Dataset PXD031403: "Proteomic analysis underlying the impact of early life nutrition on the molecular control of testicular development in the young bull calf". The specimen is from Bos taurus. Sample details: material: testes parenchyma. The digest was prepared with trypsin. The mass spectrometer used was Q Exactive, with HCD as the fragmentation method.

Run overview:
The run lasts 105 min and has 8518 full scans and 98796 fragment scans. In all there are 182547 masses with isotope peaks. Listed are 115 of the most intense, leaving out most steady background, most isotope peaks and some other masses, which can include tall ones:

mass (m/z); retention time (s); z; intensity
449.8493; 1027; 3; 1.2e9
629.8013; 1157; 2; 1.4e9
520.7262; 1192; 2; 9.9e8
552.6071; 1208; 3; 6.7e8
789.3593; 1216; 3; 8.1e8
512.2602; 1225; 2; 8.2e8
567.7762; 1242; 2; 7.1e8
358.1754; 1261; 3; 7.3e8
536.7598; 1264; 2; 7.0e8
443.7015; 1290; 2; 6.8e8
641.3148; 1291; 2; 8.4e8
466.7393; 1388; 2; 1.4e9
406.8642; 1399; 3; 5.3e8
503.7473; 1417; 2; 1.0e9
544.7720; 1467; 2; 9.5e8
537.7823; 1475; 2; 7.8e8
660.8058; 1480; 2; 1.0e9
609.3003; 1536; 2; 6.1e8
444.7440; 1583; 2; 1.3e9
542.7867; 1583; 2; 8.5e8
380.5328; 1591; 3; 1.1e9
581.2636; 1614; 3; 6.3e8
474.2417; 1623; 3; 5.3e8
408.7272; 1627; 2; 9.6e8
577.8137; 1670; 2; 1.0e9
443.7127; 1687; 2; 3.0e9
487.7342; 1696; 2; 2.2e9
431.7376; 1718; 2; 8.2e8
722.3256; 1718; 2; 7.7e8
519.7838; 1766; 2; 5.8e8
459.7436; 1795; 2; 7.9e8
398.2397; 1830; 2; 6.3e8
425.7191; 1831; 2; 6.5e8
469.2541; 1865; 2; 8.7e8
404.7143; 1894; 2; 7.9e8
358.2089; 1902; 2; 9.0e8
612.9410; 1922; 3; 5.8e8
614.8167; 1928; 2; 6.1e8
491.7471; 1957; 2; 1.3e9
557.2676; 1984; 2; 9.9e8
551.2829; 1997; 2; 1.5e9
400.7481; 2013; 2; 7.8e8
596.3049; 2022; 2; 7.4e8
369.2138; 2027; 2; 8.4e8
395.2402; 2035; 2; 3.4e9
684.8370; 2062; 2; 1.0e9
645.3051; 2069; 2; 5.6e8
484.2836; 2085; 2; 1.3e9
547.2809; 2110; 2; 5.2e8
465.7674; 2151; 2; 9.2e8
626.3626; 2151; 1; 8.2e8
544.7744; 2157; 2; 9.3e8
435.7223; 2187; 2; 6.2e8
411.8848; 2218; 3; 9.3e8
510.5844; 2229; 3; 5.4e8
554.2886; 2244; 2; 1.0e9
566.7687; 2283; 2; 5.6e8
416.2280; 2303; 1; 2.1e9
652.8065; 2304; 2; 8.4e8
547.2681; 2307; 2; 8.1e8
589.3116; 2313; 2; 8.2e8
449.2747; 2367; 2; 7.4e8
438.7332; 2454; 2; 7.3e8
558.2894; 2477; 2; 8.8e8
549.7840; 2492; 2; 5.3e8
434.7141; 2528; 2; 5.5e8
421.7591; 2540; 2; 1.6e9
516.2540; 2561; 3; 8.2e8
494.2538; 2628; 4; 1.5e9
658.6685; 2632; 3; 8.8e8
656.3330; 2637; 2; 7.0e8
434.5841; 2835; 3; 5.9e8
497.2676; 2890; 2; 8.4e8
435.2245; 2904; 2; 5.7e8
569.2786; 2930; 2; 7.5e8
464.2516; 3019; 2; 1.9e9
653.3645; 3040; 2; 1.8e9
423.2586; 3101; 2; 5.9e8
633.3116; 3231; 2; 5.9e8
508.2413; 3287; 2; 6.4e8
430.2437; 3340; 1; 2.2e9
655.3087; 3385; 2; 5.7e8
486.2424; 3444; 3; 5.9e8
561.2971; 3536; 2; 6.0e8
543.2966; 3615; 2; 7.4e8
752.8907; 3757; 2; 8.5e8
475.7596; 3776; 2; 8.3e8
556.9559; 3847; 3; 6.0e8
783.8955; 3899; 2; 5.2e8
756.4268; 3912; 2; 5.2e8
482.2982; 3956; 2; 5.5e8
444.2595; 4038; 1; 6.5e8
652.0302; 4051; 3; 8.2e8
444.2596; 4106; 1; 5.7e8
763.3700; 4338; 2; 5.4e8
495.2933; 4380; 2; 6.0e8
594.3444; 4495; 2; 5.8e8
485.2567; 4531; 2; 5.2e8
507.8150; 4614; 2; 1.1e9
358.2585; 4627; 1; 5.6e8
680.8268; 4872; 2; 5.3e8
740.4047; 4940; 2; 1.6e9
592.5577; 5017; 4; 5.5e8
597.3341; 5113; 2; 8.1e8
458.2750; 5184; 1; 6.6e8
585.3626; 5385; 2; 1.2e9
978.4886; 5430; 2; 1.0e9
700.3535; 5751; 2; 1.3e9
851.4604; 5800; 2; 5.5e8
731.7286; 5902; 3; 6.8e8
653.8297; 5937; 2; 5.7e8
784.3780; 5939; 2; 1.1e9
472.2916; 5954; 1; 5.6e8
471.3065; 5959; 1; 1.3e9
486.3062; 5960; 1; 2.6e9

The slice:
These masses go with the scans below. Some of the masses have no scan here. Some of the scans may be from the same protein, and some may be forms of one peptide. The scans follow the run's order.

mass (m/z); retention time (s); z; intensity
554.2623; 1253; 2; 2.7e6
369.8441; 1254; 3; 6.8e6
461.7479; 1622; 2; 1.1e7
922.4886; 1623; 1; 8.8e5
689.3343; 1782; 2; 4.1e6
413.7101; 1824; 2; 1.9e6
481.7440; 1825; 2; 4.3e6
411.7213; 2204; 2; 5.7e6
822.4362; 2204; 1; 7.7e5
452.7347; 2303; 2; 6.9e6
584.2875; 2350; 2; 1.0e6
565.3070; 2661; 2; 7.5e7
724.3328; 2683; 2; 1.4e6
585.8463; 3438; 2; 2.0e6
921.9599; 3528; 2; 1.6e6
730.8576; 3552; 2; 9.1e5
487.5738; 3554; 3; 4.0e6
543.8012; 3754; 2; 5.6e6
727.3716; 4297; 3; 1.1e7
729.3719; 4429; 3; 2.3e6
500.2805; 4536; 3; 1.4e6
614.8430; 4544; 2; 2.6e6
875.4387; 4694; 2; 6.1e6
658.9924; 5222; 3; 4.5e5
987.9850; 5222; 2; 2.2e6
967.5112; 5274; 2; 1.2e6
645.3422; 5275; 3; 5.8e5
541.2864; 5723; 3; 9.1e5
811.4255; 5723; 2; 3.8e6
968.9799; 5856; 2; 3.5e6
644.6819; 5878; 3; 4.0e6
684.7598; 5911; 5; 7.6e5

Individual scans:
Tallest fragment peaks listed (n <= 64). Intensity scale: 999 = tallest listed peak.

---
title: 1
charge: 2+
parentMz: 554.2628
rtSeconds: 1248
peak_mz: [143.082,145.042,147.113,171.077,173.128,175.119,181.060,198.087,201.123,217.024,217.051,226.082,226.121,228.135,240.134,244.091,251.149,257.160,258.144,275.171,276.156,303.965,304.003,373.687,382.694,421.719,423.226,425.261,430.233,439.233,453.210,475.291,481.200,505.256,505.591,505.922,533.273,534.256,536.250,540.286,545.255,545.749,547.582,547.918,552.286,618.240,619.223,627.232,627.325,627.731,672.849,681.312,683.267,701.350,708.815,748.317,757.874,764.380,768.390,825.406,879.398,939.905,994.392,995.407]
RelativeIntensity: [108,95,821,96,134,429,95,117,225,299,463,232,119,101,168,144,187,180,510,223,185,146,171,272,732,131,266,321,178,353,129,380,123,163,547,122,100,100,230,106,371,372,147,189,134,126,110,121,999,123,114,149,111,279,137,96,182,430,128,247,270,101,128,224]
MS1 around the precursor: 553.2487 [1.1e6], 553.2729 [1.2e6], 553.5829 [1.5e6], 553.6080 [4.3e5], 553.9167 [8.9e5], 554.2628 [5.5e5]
Leading candidate: DDLHSDLHR
Reliability: secure
Source protein: Basement membrane-specific heparan sulfate proteoglycan core protein (LAMA1, F1MEG3)
Fragment annotation: 175.12 y1, 373.69 y6-H2O 2+, 382.69 y6 2+, 425.26 y3, 430.23 y7-H2O 2+, 439.23 y7 2+, 453.21 a4, 481.20 b4, 540.29 y4, 545.26 parent-H2O 2+, 545.75 parent-NH3 2+, 627.33 y5, 683.27 b6, 764.38 y6

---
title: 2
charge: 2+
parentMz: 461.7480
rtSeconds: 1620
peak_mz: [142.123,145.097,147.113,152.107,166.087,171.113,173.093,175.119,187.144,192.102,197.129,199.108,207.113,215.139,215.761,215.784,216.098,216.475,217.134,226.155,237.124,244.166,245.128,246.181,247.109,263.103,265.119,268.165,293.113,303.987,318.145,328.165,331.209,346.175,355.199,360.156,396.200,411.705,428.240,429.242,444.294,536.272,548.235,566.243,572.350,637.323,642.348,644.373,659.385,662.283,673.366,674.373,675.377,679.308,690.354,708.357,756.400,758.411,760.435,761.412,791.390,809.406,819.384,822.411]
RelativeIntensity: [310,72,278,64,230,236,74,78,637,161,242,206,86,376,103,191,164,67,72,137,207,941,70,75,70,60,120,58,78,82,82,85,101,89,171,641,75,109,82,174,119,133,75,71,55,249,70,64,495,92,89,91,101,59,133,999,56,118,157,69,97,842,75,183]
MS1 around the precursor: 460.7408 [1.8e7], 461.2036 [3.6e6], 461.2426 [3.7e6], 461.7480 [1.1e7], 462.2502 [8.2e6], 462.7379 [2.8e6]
Leading candidate: ITATYEPK
Reliability: secure
Source protein: Basement membrane-specific heparan sulfate proteoglycan core protein (LAMA1, F1MEG3)
Fragment annotation: 145.10 internal TA-CO, 147.11 y1, 173.09 internal TA, 187.14 a2, 197.13 b2-H2O, 215.14 b2, 226.16 y2-H2O, 237.12 internal TY-CO, 244.17 y2, 247.11 internal TY-H2O, 265.12 internal TY, 268.17 b3-H2O, 293.11 internal YE, 355.20 y3-H2O, 396.20 y7-H2O 2+, 536.27 y4, 637.32 y5, 708.36 y6, 791.39 y7-H2O, 809.41 y7

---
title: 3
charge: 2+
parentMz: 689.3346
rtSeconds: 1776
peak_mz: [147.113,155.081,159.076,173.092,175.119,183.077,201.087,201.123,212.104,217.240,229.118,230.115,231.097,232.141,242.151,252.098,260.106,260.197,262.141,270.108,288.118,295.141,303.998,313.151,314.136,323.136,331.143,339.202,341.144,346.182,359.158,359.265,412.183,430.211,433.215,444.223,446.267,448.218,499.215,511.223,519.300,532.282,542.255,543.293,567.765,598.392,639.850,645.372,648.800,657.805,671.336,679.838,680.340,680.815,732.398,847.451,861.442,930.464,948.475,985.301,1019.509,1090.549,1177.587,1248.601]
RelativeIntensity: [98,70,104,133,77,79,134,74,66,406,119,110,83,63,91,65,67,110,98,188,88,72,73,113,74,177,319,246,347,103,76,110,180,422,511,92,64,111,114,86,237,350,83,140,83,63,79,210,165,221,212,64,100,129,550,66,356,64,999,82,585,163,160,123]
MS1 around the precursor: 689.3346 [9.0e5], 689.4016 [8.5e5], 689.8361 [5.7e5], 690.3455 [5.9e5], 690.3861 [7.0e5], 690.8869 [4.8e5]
Leading candidate: EASAASESLVSNGR
Reliability: secure
Source protein: Basement membrane-specific heparan sulfate proteoglycan core protein (LAMA1, F1MEG3)
Fragment annotation: 159.08 internal AS, 173.09 a2, 175.12 y1, 183.08 b2-H2O, 201.09 b2, 201.12 internal SL, 212.10 internal ASA-H2O, 230.12 internal ASA, 232.14 y2, 270.11 b3-H2O, 288.12 b3, 341.14 b4-H2O, 346.18 y3, 359.16 b4, 412.18 b5-H2O, 433.22 y4, 499.22 b6-H2O, 532.28 y5, 645.37 y6, 680.82 parent-NH3 2+, 732.40 y7, 861.44 y8, 930.46 y9-H2O, 948.48 y9, 1019.51 y10, 1090.55 y11, 1177.59 y12, 1248.60 y13

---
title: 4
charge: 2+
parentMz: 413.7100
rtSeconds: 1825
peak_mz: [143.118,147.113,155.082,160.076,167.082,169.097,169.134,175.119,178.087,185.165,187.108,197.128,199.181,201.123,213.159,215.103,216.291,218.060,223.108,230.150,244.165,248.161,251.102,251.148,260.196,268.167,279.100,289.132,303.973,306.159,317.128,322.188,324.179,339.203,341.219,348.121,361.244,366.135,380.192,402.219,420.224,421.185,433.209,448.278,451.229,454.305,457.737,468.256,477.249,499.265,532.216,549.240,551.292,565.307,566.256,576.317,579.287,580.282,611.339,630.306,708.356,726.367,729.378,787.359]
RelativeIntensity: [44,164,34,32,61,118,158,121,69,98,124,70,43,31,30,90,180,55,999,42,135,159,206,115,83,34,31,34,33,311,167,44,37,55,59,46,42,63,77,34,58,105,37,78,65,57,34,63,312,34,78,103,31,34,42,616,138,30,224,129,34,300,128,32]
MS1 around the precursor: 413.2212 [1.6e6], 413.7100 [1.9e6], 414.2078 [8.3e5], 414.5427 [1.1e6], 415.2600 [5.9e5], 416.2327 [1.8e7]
Leading candidate: SYVGC(+57.02)IK
Reliability: secure
Source protein: Basement membrane-specific heparan sulfate proteoglycan core protein (LAMA1, F1MEG3)
Fragment annotation: 147.11 y1, 223.11 a2, 251.10 b2, 260.20 y2, 317.13 internal VGC(+57.02), 402.22 y3-H2O, 420.22 y3, 477.25 y4, 576.32 y5
Looks chimeric with: VDYSITK, charge 2, m/z 413.22; its peaks: 215.10 b2, 248.16 y2, 361.24 y3, 448.28 y4, 611.34 y5, 726.37 y6

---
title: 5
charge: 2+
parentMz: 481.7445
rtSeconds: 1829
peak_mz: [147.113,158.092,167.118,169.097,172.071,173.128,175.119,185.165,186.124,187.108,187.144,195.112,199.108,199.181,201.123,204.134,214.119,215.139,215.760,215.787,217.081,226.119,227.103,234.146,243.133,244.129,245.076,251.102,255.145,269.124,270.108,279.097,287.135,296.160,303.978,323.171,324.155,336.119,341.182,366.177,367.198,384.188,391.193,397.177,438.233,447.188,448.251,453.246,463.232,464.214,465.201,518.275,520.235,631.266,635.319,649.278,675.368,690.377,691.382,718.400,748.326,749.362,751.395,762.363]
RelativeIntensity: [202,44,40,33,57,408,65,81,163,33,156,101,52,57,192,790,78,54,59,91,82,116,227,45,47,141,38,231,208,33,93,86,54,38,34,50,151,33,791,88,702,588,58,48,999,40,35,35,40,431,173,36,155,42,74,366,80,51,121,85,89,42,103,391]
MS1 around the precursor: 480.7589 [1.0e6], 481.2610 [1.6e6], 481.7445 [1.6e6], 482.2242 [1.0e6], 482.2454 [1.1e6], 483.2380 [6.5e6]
Leading candidate: SLIEESER
Reliability: secure
Source protein: Basement membrane-specific heparan sulfate proteoglycan core protein (LAMA1, F1MEG3)
Fragment annotation: 158.09 y1-NH3, 173.13 a2, 175.12 y1, 201.12 b2, 287.14 y2-NH3, 391.19 y3, 520.24 y4, 631.27 y5-H2O, 649.28 y5, 762.36 y6

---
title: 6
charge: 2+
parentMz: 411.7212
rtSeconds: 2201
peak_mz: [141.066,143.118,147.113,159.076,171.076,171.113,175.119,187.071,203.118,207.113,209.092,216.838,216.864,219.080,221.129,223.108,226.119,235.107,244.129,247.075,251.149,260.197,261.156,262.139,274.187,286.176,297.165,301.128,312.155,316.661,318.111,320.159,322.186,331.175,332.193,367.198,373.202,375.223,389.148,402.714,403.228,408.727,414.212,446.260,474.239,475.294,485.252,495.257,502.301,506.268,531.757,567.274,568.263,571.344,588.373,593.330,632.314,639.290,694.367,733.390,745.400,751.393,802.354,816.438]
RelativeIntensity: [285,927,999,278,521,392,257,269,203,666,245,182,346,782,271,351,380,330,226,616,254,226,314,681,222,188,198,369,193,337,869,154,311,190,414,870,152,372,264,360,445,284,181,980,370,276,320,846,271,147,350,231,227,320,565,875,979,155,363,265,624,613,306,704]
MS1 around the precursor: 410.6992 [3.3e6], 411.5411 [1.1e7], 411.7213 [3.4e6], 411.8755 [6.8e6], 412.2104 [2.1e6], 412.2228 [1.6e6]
Leading candidate: AGTFALDK
Reliability: secure
Source protein: Basement membrane-specific heparan sulfate proteoglycan core protein (LAMA1, F1MEG3)
Fragment annotation: 147.11 y1, 244.13 y2-H2O, 262.14 y2, 297.17 y5 2+, 320.16 internal TFA, 367.20 y7-H2O 2+, 375.22 y3, 402.71 parent-H2O 2+, 446.26 y4, 593.33 y5, 694.37 y6, 733.39 y7-H2O, 751.39 y7
Looks chimeric with: VADMALHYANK, charge 3, m/z 411.54; its peaks: 171.11 b2, 261.16 y2, 332.19 y3, 495.26 y4, 632.31 y5, 745.40 y6, 816.44 y7

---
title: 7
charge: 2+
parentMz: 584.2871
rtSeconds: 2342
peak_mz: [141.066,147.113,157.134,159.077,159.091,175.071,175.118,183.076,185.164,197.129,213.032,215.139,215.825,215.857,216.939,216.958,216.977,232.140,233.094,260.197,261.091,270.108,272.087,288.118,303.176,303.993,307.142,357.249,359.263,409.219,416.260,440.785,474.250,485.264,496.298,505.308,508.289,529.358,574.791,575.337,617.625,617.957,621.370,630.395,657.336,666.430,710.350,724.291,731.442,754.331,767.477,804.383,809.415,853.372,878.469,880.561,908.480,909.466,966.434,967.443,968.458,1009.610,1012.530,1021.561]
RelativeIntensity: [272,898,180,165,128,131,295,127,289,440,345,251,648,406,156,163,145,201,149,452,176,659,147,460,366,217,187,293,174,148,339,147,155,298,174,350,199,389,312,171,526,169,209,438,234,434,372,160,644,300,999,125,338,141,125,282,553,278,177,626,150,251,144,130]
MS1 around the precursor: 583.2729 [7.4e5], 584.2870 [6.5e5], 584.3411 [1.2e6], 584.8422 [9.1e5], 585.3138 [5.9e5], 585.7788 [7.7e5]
Leading candidate: DSSM(+15.99)TTLLAGR
Reliability: probable
Source protein: Basement membrane-specific heparan sulfate proteoglycan core protein (LAMA1, F1MEG3)
Fragment annotation: 175.07 a2, 175.12 y1, 232.14 y2, 272.09 b3-H2O, 303.18 y3, 416.26 y4, 474.25 y9-H2O 2+, 630.40 y6, 731.44 y7, 878.47 y8
Looks chimeric with: GTEITHAVVIK, charge 2, m/z 584.34; its peaks: 147.11 y1, 159.08 b2, 260.20 y2, 288.12 b3, 359.26 y3, 666.43 y6, 710.35 b7, 767.48 y7, 809.42 b8, 880.56 y8, 908.48 b9, 1021.56 b10

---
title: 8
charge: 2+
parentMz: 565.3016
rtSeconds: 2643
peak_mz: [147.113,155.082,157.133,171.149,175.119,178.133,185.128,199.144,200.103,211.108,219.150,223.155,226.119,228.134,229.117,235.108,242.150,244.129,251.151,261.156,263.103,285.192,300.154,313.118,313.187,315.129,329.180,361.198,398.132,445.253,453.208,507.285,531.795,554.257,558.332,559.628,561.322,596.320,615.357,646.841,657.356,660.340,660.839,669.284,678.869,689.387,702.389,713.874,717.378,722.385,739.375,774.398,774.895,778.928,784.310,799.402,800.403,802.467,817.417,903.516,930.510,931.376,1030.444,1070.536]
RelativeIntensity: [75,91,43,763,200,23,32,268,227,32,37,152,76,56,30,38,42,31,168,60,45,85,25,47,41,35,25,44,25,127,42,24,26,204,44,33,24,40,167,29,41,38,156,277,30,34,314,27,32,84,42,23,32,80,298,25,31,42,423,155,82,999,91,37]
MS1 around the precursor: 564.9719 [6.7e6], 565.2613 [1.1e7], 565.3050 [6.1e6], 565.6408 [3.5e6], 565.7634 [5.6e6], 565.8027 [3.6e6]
Leading candidate: AGALDSGLGNVR
Reliability: secure
Source protein: Basement membrane-specific heparan sulfate proteoglycan core protein (LAMA1, F1MEG3)
Fragment annotation: 175.12 y1, 200.10 b3, 242.15 internal GAL, 285.19 a4, 300.15 internal ALD, 313.19 b4, 445.25 y4, 554.26 b7-H2O, 558.33 y5, 615.36 y6, 702.39 y7, 799.40 y8-H2O, 817.42 y8
Looks chimeric with: VQTLQTALEK, charge 2, m/z 565.82; its peaks: 147.11 y1, 228.13 b2, 329.18 b3, 561.32 y5, 689.39 y6, 802.47 y7, 903.52 y8

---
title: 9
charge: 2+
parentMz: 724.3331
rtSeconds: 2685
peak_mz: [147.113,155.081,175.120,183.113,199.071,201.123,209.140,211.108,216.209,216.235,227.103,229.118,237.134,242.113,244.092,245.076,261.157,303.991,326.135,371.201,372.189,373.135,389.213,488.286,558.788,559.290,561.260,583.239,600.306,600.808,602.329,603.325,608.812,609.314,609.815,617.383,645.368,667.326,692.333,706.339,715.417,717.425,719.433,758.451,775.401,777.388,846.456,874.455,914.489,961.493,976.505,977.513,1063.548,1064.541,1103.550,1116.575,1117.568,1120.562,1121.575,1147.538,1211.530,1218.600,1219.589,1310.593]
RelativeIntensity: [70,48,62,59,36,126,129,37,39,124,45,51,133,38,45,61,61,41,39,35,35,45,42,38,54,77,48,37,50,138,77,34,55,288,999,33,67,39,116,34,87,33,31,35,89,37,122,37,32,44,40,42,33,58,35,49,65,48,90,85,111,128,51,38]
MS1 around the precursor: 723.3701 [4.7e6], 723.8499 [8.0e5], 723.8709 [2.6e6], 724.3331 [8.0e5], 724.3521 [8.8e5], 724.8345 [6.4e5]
Leading candidate: HVDDLVM(+15.99)QMSEK
Reliability: uncertain
Runners-up: HVDDLVMQM(+15.99)SEK [uncertain]
The doubt is over which residue is modified.
Source protein: Basement membrane-specific heparan sulfate proteoglycan core protein (LAMA1, F1MEG3)
Fragment annotation, assuming the first: 147.11 y1, 209.14 a2, 237.13 b2, 692.33 parent-CH4SO 2+, 1147.54 y10-CH4SO, 1211.53 y10, 1310.59 y11
Looks chimeric with: EVDEQMLNVQNK, charge 2, m/z 723.85; its peaks: 229.12 b2, 261.16 y2, 389.21 y3, 488.29 y4, 602.33 y5, 846.46 y7, 1103.55 y9

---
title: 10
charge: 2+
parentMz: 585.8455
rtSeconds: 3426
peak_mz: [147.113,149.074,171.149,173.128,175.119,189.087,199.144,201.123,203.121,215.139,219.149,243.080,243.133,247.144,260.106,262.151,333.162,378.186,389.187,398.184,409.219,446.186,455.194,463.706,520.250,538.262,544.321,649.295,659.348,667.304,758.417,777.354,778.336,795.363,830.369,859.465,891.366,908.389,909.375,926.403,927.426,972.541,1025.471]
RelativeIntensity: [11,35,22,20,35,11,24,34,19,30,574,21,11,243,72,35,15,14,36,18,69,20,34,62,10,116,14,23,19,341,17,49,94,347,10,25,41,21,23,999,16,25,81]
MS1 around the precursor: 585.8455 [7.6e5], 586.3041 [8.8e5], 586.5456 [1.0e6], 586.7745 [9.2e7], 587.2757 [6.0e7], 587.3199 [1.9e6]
Leading candidate: VVLTVDGNVVR
Reliability: probable
Source protein: Basement membrane-specific heparan sulfate proteoglycan core protein (LAMA1, F1MEG3)
Fragment annotation: 171.15 a2, 175.12 y1, 199.14 b2, 544.32 y5, 659.35 y6, 758.42 y7, 859.47 y8, 972.54 y9
Looks chimeric with: FVMQEEFSR, charge 2, m/z 586.77; its peaks: 247.14 b2, 262.15 y2, 378.19 b3, 409.22 y3, 538.26 y4, 667.30 y5, 795.36 y6, 926.40 y7, 1025.47 y8

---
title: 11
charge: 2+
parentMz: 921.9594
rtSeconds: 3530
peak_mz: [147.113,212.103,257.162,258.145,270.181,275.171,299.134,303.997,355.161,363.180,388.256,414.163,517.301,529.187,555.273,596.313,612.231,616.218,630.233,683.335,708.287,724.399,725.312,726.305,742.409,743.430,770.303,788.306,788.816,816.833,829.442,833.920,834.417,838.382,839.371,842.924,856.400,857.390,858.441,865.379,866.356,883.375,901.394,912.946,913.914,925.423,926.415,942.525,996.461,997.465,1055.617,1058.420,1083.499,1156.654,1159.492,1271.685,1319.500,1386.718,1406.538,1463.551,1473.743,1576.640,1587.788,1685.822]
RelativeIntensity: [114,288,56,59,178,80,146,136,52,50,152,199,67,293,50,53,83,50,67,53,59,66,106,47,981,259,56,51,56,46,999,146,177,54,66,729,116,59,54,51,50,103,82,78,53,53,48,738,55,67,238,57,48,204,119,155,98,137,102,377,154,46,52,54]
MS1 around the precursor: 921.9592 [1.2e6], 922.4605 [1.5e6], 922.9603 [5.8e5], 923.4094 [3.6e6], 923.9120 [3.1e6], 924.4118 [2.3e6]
Leading candidate: ASPNSDDTILSPQELQK
Reliability: secure
Source protein: Armadillo repeat-containing X-linked protein 3 (ARMCX3, E1BE36)
Fragment annotation: 147.11 y1, 212.10 internal PN, 257.16 y2-H2O, 258.15 y2-NH3, 275.17 y2, 299.13 internal SPN, 355.16 internal PQE, 388.26 y3, 414.16 internal PNSD, 517.30 y4, 529.19 internal PNSDD, 630.23 internal PNSDDT, 724.40 y6-H2O, 742.41 y6, 770.30 b8-H2O, 788.31 b8, 829.44 y7, 833.92 y15-H2O 2+, 834.42 y15-NH3 2+, 842.92 y15 2+, 883.38 b9-H2O, 901.39 b9, 912.95 parent-H2O 2+, 942.53 y8, 996.46 b10-H2O, 997.47 b10-H2O isotope, 1055.62 y9, 1083.50 b11-H2O, 1156.65 y10, 1271.69 y11, 1386.72 y12, 1473.74 y13, 1587.79 y14

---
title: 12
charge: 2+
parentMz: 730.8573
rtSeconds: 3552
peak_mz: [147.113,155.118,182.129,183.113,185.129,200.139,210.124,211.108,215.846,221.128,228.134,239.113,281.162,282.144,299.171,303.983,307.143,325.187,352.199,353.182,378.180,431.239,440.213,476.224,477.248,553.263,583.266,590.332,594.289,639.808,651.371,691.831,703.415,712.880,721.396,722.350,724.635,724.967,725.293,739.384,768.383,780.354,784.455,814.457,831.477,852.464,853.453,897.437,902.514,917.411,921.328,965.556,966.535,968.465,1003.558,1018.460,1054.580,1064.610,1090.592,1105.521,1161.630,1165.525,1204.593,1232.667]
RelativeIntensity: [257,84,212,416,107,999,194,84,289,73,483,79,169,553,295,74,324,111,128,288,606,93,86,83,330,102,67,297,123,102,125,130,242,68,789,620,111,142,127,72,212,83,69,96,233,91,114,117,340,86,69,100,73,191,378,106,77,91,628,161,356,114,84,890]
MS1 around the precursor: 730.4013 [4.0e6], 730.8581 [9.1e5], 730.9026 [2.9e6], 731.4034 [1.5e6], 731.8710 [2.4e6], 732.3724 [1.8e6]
Leading candidate: QQVHAEPFYWR
Reliability: probable
Source protein: Basement membrane-specific heparan sulfate proteoglycan core protein (LAMA1, F1MEG3)
Fragment annotation: 239.11 b2-H2O, 440.21 y6-H2O 2+, 476.22 b4-NH3, 553.26 y8 2+, 594.29 y9-NH3 2+, 722.35 parent-NH3 2+, 768.38 y5, 968.47 y7, 1105.52 y8, 1204.59 y9
Looks chimeric with: QVAASTAQLLVAC(+57.02)K, charge 2, m/z 730.40; its peaks: 147.11 y1, 228.13 b2, 299.17 b3, 307.14 y2, 378.18 y3, 477.25 y4, 590.33 y5, 703.42 y6, 831.48 y7, 902.51 y8, 1003.56 y9, 1090.59 y10, 1161.63 y11, 1232.67 y12

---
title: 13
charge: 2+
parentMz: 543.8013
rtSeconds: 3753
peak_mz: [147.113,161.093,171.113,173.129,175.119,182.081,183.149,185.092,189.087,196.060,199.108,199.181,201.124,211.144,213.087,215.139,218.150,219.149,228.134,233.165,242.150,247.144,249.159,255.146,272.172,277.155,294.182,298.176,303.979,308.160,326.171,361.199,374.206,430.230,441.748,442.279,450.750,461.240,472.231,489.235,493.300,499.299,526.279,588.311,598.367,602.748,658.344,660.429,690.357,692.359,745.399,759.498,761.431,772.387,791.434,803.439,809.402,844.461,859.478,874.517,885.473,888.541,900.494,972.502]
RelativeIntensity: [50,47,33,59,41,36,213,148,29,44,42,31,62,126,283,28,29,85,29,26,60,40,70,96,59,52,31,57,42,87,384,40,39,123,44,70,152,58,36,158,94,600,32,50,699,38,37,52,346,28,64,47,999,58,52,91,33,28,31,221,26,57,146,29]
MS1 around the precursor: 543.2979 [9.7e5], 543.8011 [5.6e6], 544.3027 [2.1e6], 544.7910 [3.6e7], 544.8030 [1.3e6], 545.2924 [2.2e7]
Leading candidate: DPIYVGGLPR
Reliability: secure
Source protein: Basement membrane-specific heparan sulfate proteoglycan core protein (LAMA1, F1MEG3)
Fragment annotation: 171.11 internal GL, 175.12 y1, 183.15 internal PI-CO, 185.09 a2, 211.14 internal PI, 213.09 b2, 228.13 internal GGL, 249.16 internal IY-CO, 255.15 y2-NH3, 272.17 y2, 277.16 internal IY, 298.18 a3, 308.16 b3-H2O, 326.17 b3, 374.21 internal PIY, 442.28 y4, 461.24 a4, 489.24 b4, 499.30 y5, 598.37 y6, 761.43 y7, 874.52 y8
Looks chimeric with: LSLNIDPDAK, charge 2, m/z 543.30; its peaks: 147.11 y1, 201.12 b2, 218.15 y2, 430.23 y4, 658.34 y6, 772.39 y7, 885.47 y8, 972.50 y9

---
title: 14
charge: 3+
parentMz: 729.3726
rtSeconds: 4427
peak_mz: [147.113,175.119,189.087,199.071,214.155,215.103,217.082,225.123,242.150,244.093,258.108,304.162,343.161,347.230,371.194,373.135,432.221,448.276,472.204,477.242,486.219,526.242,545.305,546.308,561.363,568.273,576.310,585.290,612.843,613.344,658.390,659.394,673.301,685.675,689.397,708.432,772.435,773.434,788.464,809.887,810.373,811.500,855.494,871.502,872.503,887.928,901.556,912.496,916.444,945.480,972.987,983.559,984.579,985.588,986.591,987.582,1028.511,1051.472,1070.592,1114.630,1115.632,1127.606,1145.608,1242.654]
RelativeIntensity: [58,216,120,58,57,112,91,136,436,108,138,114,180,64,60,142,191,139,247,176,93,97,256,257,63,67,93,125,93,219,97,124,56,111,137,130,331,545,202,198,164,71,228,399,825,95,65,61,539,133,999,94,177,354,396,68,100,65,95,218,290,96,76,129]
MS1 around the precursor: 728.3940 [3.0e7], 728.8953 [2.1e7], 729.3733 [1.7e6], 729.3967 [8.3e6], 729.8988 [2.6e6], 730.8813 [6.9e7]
Leading candidate: IQLGGVSEQTEDLQRELDR
Reliability: probable
Source protein: Basement membrane-specific heparan sulfate proteoglycan core protein (LAMA1, F1MEG3)
Fragment annotation: 175.12 y1, 214.16 a2, 225.12 b2-NH3, 242.15 b2, 486.22 internal EDLQ, 809.89 y13 2+, 887.93 y15 2+, 916.44 y16 2+, 972.99 y17 2+, 1028.51 y18-NH3 2+
Looks chimeric with: VDQEIVNIIQER, charge 2, m/z 728.39; its peaks: 215.10 b2, 304.16 y2, 343.16 b3, 432.22 y3, 472.20 b4, 545.31 y4, 585.29 b5, 658.39 y5, 772.44 y6, 871.50 y7, 984.58 y8

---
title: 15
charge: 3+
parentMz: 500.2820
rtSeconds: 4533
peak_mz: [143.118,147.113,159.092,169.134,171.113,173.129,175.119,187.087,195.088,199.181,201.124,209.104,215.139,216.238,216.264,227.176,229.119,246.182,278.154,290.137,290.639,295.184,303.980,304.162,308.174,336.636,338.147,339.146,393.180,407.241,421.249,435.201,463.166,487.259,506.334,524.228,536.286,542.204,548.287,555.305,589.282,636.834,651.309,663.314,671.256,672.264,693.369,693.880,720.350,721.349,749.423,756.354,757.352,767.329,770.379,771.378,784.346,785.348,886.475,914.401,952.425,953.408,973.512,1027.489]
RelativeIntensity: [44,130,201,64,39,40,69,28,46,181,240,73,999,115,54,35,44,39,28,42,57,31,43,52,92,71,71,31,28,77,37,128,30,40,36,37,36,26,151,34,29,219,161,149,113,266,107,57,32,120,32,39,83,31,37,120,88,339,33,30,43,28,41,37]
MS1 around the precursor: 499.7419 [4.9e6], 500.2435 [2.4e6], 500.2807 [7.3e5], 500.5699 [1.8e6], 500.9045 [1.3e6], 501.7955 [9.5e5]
Leading candidate: ILGLESHQDFLVK
Reliability: secure
Source protein: Armadillo repeat-containing X-linked protein 3 (ARMCX3, E1BE36)
Fragment annotation: 147.11 y1, 199.18 a2, 227.18 b2, 246.18 y2, 487.26 y8 2+, 506.33 y4, 636.83 y11 2+, 693.37 y12 2+, 749.42 y6, 886.48 y7, 973.51 y8
Looks chimeric with: HGIVEDWDLMER, charge 3, m/z 500.57; its peaks: 175.12 y1, 195.09 b2, 304.16 y2, 308.17 b3, 407.24 b4, 435.20 y3, 536.29 b5, 548.29 y4, 651.31 b6, 663.31 y5

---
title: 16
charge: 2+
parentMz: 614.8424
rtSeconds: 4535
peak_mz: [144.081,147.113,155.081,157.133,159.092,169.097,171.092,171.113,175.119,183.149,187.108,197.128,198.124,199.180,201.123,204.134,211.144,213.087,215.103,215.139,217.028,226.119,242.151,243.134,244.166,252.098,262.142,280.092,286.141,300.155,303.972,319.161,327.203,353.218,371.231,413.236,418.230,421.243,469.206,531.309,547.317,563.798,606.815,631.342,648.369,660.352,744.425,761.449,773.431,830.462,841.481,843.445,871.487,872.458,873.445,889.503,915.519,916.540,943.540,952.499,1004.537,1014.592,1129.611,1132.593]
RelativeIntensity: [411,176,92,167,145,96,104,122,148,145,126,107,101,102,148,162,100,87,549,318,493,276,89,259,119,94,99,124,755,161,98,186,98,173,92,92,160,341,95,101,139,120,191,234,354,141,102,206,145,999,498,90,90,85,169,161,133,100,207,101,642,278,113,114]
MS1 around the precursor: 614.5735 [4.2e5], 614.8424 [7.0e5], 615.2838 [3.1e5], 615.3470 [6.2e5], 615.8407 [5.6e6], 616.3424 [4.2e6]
Leading candidate: VDAIGLEIVDGK
Reliability: secure
Source protein: Basement membrane-specific heparan sulfate proteoglycan core protein (LAMA1, F1MEG3)
Fragment annotation: 147.11 y1, 187.11 a2, 204.13 y2, 215.10 b2, 242.15 internal AIG, 286.14 b3, 300.16 internal DAI, 319.16 y3, 418.23 y4, 531.31 y5, 660.35 y6, 773.43 y7, 830.46 y8, 943.54 y9, 1014.59 y10, 1129.61 y11

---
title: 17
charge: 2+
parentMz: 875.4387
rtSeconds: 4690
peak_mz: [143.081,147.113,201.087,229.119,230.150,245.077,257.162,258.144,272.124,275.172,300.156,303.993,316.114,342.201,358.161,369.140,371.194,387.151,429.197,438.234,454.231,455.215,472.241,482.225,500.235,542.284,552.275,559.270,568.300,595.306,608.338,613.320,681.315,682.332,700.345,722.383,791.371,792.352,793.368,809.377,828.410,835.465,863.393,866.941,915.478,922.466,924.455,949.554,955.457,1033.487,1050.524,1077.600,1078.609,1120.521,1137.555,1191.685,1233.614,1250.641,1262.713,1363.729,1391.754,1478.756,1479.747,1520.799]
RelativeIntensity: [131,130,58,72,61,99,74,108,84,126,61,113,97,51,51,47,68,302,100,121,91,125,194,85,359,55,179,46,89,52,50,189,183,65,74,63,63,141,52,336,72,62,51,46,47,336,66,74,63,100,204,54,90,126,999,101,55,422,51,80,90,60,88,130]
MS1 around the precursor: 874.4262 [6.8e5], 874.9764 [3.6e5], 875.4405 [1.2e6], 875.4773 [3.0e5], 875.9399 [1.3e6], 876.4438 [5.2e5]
Leading candidate: AAEDLLSQIQENYQK
Reliability: secure
Source protein: Basement membrane-specific heparan sulfate proteoglycan core protein (LAMA1, F1MEG3)
Fragment annotation: 143.08 b2, 147.11 y1, 201.09 internal AE, 229.12 internal DL, 245.08 internal ED, 257.16 y2-H2O, 258.14 y2-NH3, 272.12 b3, 275.17 y2, 316.11 internal AED, 342.20 internal DLL, 358.16 internal EDL, 369.14 b4-H2O, 371.19 internal IQE, 387.15 b4, 429.20 internal AEDL, 438.23 y3, 472.24 a5, 482.23 b5-H2O, 500.24 b5, 552.28 y4, 595.31 b6-H2O, 613.32 b6, 681.32 y5, 682.33 b7-H2O, 700.35 b7, 791.37 y6-H2O, 792.35 y6-NH3, 809.38 y6, 828.41 b8, 922.47 y7, 924.46 b9-NH3, 1033.49 y8-NH3, 1050.52 y8, 1120.52 y9-NH3, 1137.56 y9, 1233.61 y10-NH3, 1250.64 y10, 1363.73 y11, 1478.76 y12

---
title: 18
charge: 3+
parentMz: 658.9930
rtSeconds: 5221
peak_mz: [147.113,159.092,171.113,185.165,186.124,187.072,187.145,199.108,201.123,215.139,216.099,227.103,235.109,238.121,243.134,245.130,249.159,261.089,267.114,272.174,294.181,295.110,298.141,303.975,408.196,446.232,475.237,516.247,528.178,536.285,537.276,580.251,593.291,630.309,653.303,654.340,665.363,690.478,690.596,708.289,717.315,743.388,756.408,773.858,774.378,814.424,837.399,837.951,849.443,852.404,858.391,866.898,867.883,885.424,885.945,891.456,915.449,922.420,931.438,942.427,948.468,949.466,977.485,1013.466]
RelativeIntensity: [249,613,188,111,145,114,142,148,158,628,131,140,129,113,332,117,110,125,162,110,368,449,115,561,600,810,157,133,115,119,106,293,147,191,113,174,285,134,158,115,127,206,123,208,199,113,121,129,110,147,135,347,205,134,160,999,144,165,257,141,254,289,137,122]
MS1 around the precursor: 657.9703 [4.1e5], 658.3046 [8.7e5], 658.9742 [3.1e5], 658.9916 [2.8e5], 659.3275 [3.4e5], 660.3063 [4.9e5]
Leading candidate: LTSQYYWAAPEAYLGNK
Reliability: secure
Source protein: Basement membrane-specific heparan sulfate proteoglycan core protein (LAMA1, F1MEG3)
Fragment annotation: 147.11 y1, 159.09 Imm-W, 187.15 a2, 215.14 b2, 298.14 internal APE, 446.23 y8 2+, 593.29 b5, 665.36 y6, 837.40 y14 2+, 891.46 y8, 931.44 y16 2+, 942.43 b7, 1013.47 b8

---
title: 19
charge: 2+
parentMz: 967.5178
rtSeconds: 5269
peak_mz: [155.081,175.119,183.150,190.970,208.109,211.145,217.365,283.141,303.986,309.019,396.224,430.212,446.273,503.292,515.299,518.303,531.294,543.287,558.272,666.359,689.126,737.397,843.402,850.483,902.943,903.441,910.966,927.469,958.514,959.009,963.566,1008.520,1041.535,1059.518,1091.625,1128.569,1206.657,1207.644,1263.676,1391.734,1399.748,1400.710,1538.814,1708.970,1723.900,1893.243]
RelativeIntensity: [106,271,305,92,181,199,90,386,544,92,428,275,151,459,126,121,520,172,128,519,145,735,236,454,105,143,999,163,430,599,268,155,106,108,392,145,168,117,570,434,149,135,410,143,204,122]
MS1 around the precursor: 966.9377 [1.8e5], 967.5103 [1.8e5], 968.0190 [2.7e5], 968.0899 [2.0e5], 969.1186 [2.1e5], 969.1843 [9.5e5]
Leading candidate: LPGQFQGDQLLAYGGTLR
Reliability: probable
Source protein: Basement membrane-specific heparan sulfate proteoglycan core protein (LAMA1, F1MEG3)
Fragment annotation: 155.08 internal PG, 175.12 y1, 183.15 a2, 211.15 b2, 283.14 internal PGQ, 396.22 b4, 430.21 internal PGQF, 446.27 y4, 503.29 y5, 515.30 a5, 543.29 b5, 558.27 internal PGQFQ, 666.36 y6, 737.40 y7, 843.40 b8, 850.48 y8, 910.97 y17 2+, 958.51 parent-H2O 2+, 959.01 parent-NH3 2+, 963.57 y9, 1091.63 y10, 1206.66 y11, 1263.68 y12, 1391.73 y13, 1538.81 y14, 1723.90 y16

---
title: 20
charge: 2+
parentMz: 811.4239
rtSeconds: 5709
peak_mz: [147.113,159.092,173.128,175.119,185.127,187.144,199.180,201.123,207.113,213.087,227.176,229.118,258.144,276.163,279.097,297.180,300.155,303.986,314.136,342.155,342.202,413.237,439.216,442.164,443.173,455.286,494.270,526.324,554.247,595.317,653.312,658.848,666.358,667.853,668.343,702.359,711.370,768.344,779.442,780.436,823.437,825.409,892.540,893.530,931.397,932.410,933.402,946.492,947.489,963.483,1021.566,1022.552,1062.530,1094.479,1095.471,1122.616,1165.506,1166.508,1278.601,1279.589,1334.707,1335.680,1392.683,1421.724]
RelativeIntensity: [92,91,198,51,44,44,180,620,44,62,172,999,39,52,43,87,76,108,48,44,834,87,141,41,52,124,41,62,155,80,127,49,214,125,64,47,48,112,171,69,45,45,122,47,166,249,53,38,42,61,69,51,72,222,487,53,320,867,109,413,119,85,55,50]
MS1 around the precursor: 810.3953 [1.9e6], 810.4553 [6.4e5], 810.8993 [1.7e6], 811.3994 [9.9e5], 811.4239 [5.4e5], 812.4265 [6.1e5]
Leading candidate: SLSPDTELLATFATR
Reliability: secure
Source protein: Basement membrane-specific heparan sulfate proteoglycan core protein (LAMA1, F1MEG3)
Fragment annotation: 173.13 a2, 175.12 y1, 201.12 b2, 276.16 y2, 314.14 internal PDT, 494.27 y4, 595.32 y5, 658.85 y12-H2O 2+, 666.36 y6, 667.85 y12 2+, 702.36 y13-H2O 2+, 711.37 y13 2+, 779.44 y7, 825.41 b8-H2O, 892.54 y8, 1021.57 y9, 1122.62 y10, 1334.71 y12, 1421.72 y13
Looks chimeric with: DLLIAYYDVDYEK, charge 2, m/z 810.40; its peaks: 147.11 y1, 229.12 b2, 342.20 b3, 439.22 y3, 455.29 b4, 526.32 b5, 554.25 y4, 653.31 y5, 768.34 y6, 1165.51 y9

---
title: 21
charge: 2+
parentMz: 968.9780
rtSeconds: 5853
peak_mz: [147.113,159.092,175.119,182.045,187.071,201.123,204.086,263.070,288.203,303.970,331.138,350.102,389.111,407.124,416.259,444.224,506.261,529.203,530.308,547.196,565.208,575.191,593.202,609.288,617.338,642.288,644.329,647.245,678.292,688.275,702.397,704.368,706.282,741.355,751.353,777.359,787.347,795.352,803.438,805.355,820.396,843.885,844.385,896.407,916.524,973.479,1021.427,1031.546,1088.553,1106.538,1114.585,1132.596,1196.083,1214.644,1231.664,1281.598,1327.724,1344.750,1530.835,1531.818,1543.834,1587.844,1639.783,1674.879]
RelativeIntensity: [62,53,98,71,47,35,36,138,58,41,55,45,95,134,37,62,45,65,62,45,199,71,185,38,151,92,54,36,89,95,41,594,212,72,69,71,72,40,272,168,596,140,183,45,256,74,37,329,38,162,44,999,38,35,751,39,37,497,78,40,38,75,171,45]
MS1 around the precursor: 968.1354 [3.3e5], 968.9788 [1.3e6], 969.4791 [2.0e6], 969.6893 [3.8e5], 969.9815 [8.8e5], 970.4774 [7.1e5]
Leading candidate: DM(+15.99)SGWLVTDLVSSNQIR
Reliability: secure
Source protein: Basement membrane-specific heparan sulfate proteoglycan core protein (LAMA1, F1MEG3)
Fragment annotation: 159.09 Imm-W, 175.12 y1, 201.12 internal VT, 263.07 b2, 288.20 y2, 331.14 internal SGW, 350.10 b3, 389.11 b4-H2O, 407.12 b4, 416.26 y3, 444.22 internal SGWL, 529.20 b5-CH4SO, 530.31 y4, 565.21 a5, 575.19 b5-H2O, 593.20 b5, 617.34 y5, 642.29 b6-CH4SO, 678.29 a6, 688.28 b6-H2O, 704.37 y6, 706.28 b6, 741.36 b7-CH4SO, 777.36 a7, 787.35 b7-H2O, 803.44 y7, 805.36 b7, 916.52 y8, 1021.43 b9, 1031.55 y9, 1114.59 y10-H2O, 1132.60 y10, 1214.64 y11-NH3, 1231.66 y11, 1327.72 y12-NH3, 1344.75 y12, 1530.84 y13, 1587.84 y14, 1674.88 y15

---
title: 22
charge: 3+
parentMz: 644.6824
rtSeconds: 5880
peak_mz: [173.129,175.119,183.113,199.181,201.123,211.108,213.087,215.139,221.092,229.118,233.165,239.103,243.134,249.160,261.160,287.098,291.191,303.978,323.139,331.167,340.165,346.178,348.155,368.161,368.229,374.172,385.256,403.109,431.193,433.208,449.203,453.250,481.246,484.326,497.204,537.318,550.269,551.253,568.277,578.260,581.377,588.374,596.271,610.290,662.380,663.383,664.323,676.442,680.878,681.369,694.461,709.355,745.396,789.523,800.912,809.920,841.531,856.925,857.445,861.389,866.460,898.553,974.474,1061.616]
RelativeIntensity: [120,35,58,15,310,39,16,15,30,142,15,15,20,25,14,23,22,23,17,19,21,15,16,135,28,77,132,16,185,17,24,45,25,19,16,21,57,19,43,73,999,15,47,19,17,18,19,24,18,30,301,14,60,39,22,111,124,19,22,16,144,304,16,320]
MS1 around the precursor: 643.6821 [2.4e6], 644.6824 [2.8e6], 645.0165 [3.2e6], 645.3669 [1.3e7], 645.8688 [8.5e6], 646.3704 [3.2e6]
Leading candidate: SLIEESERLATDALGTVK
Reliability: probable
Source protein: Basement membrane-specific heparan sulfate proteoglycan core protein (LAMA1, F1MEG3)
Fragment annotation: 173.13 a2, 183.11 b2-H2O, 201.12 b2, 588.37 y6, 664.32 b12-NH3 2+, 680.88 y13 2+, 745.40 y14 2+, 800.91 y15-H2O 2+, 809.92 y15 2+, 866.46 y16 2+
Looks chimeric with: EVYGFLPVPLR, charge 2, m/z 645.37; its peaks: 175.12 y1, 229.12 b2, 385.26 y3, 449.20 b4, 484.33 y4, 581.38 y5, 596.27 b5, 694.46 y6, 709.36 b6, 841.53 y7, 898.55 y8, 1061.62 y9

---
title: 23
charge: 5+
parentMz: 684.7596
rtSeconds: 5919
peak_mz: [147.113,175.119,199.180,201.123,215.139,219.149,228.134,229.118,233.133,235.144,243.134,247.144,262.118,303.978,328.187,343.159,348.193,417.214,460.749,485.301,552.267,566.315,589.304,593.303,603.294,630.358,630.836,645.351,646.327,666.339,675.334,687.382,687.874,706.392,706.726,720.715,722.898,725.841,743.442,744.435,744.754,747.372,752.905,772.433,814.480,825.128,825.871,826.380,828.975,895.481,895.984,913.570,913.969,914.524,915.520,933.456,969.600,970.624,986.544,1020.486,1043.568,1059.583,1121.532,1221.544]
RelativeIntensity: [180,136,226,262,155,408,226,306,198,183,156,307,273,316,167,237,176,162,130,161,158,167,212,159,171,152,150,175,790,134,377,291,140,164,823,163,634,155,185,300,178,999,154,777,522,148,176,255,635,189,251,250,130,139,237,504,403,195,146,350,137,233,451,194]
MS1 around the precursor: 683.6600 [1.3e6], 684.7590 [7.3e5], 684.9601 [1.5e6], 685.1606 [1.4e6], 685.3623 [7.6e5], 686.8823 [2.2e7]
Leading candidate: M(+15.99)LEGPHYYTILDSGGIIVAIEHSSHPINVIK
Reliability: probable
Source protein: Sortilin (SORT1, A0A3Q1MFM8)
Fragment annotation: 147.11 y1, 228.13 internal GGI, 233.13 a2, 566.32 y10 2+, 630.84 y11 2+, 687.38 y12 2+, 722.90 y13 2+, 772.43 y14 2+, 825.87 b15 2+, 826.38 b15 2+ isotope, 828.98 y15 2+, 1043.57 y20 2+, 1221.54 b10

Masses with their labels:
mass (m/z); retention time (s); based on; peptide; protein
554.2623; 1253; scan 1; DDLHSDLHR; LAMA1
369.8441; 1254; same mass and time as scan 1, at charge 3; DDLHSDLHR; LAMA1
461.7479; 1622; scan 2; ITATYEPK; LAMA1
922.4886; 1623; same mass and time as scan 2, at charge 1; ITATYEPK; LAMA1
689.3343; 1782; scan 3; EASAASESLVSNGR; LAMA1
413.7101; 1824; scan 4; SYVGC(+57.02)IK; LAMA1
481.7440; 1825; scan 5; SLIEESER; LAMA1
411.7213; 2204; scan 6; AGTFALDK; LAMA1
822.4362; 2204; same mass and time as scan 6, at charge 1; AGTFALDK; LAMA1
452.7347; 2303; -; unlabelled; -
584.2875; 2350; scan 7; DSSM(+15.99)TTLLAGR; LAMA1
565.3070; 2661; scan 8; AGALDSGLGNVR; LAMA1
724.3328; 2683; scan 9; HVDDLVM(+15.99)QMSEK (site uncertain); LAMA1
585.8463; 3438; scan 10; VVLTVDGNVVR; LAMA1
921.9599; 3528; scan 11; ASPNSDDTILSPQELQK; ARMCX3
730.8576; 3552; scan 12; QQVHAEPFYWR; LAMA1
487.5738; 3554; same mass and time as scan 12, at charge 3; QQVHAEPFYWR; LAMA1
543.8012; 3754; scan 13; DPIYVGGLPR; LAMA1
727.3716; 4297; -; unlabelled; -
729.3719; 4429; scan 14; IQLGGVSEQTEDLQRELDR; LAMA1
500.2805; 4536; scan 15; ILGLESHQDFLVK; ARMCX3
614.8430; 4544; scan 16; VDAIGLEIVDGK; LAMA1
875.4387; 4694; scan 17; AAEDLLSQIQENYQK; LAMA1
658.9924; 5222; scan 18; LTSQYYWAAPEAYLGNK; LAMA1
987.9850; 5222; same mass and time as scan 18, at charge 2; LTSQYYWAAPEAYLGNK; LAMA1
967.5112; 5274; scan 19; LPGQFQGDQLLAYGGTLR; LAMA1
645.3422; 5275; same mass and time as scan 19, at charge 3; LPGQFQGDQLLAYGGTLR; LAMA1
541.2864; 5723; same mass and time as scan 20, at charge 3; SLSPDTELLATFATR; LAMA1
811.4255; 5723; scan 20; SLSPDTELLATFATR; LAMA1
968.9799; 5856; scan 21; DM(+15.99)SGWLVTDLVSSNQIR; LAMA1
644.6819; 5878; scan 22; SLIEESERLATDALGTVK; LAMA1
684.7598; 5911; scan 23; M(+15.99)LEGPHYYTILDSGGIIVAIEHSSHPINVIK; SORT1

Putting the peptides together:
- Scans 1, 2, 3, 4, 5, 6, 7, 8, 9, 10, 12, 13, 14, 16, 17, 18, 19, 20, 21 and 22: 20 peptides of Basement membrane-specific heparan sulfate proteoglycan core protein (LAMA1, F1MEG3). These scans cover residues 416-424, 528-544, 567-583, 1137-1144, 1213-1241, 1620-1638, 1728-1742, 1855-1866, 1886-1897, 1915-1946, 2063-2073, 2436-2445, 2457-2463, 2507-2521, 2951-2962, 2974-2981 and 3003-3013 of its 3089 residues.
- Scans 11 and 15: 2 peptides of Armadillo repeat-containing X-linked protein 3 (ARMCX3, E1BE36). These scans cover residues 109-125 and 347-359 of its 379 residues.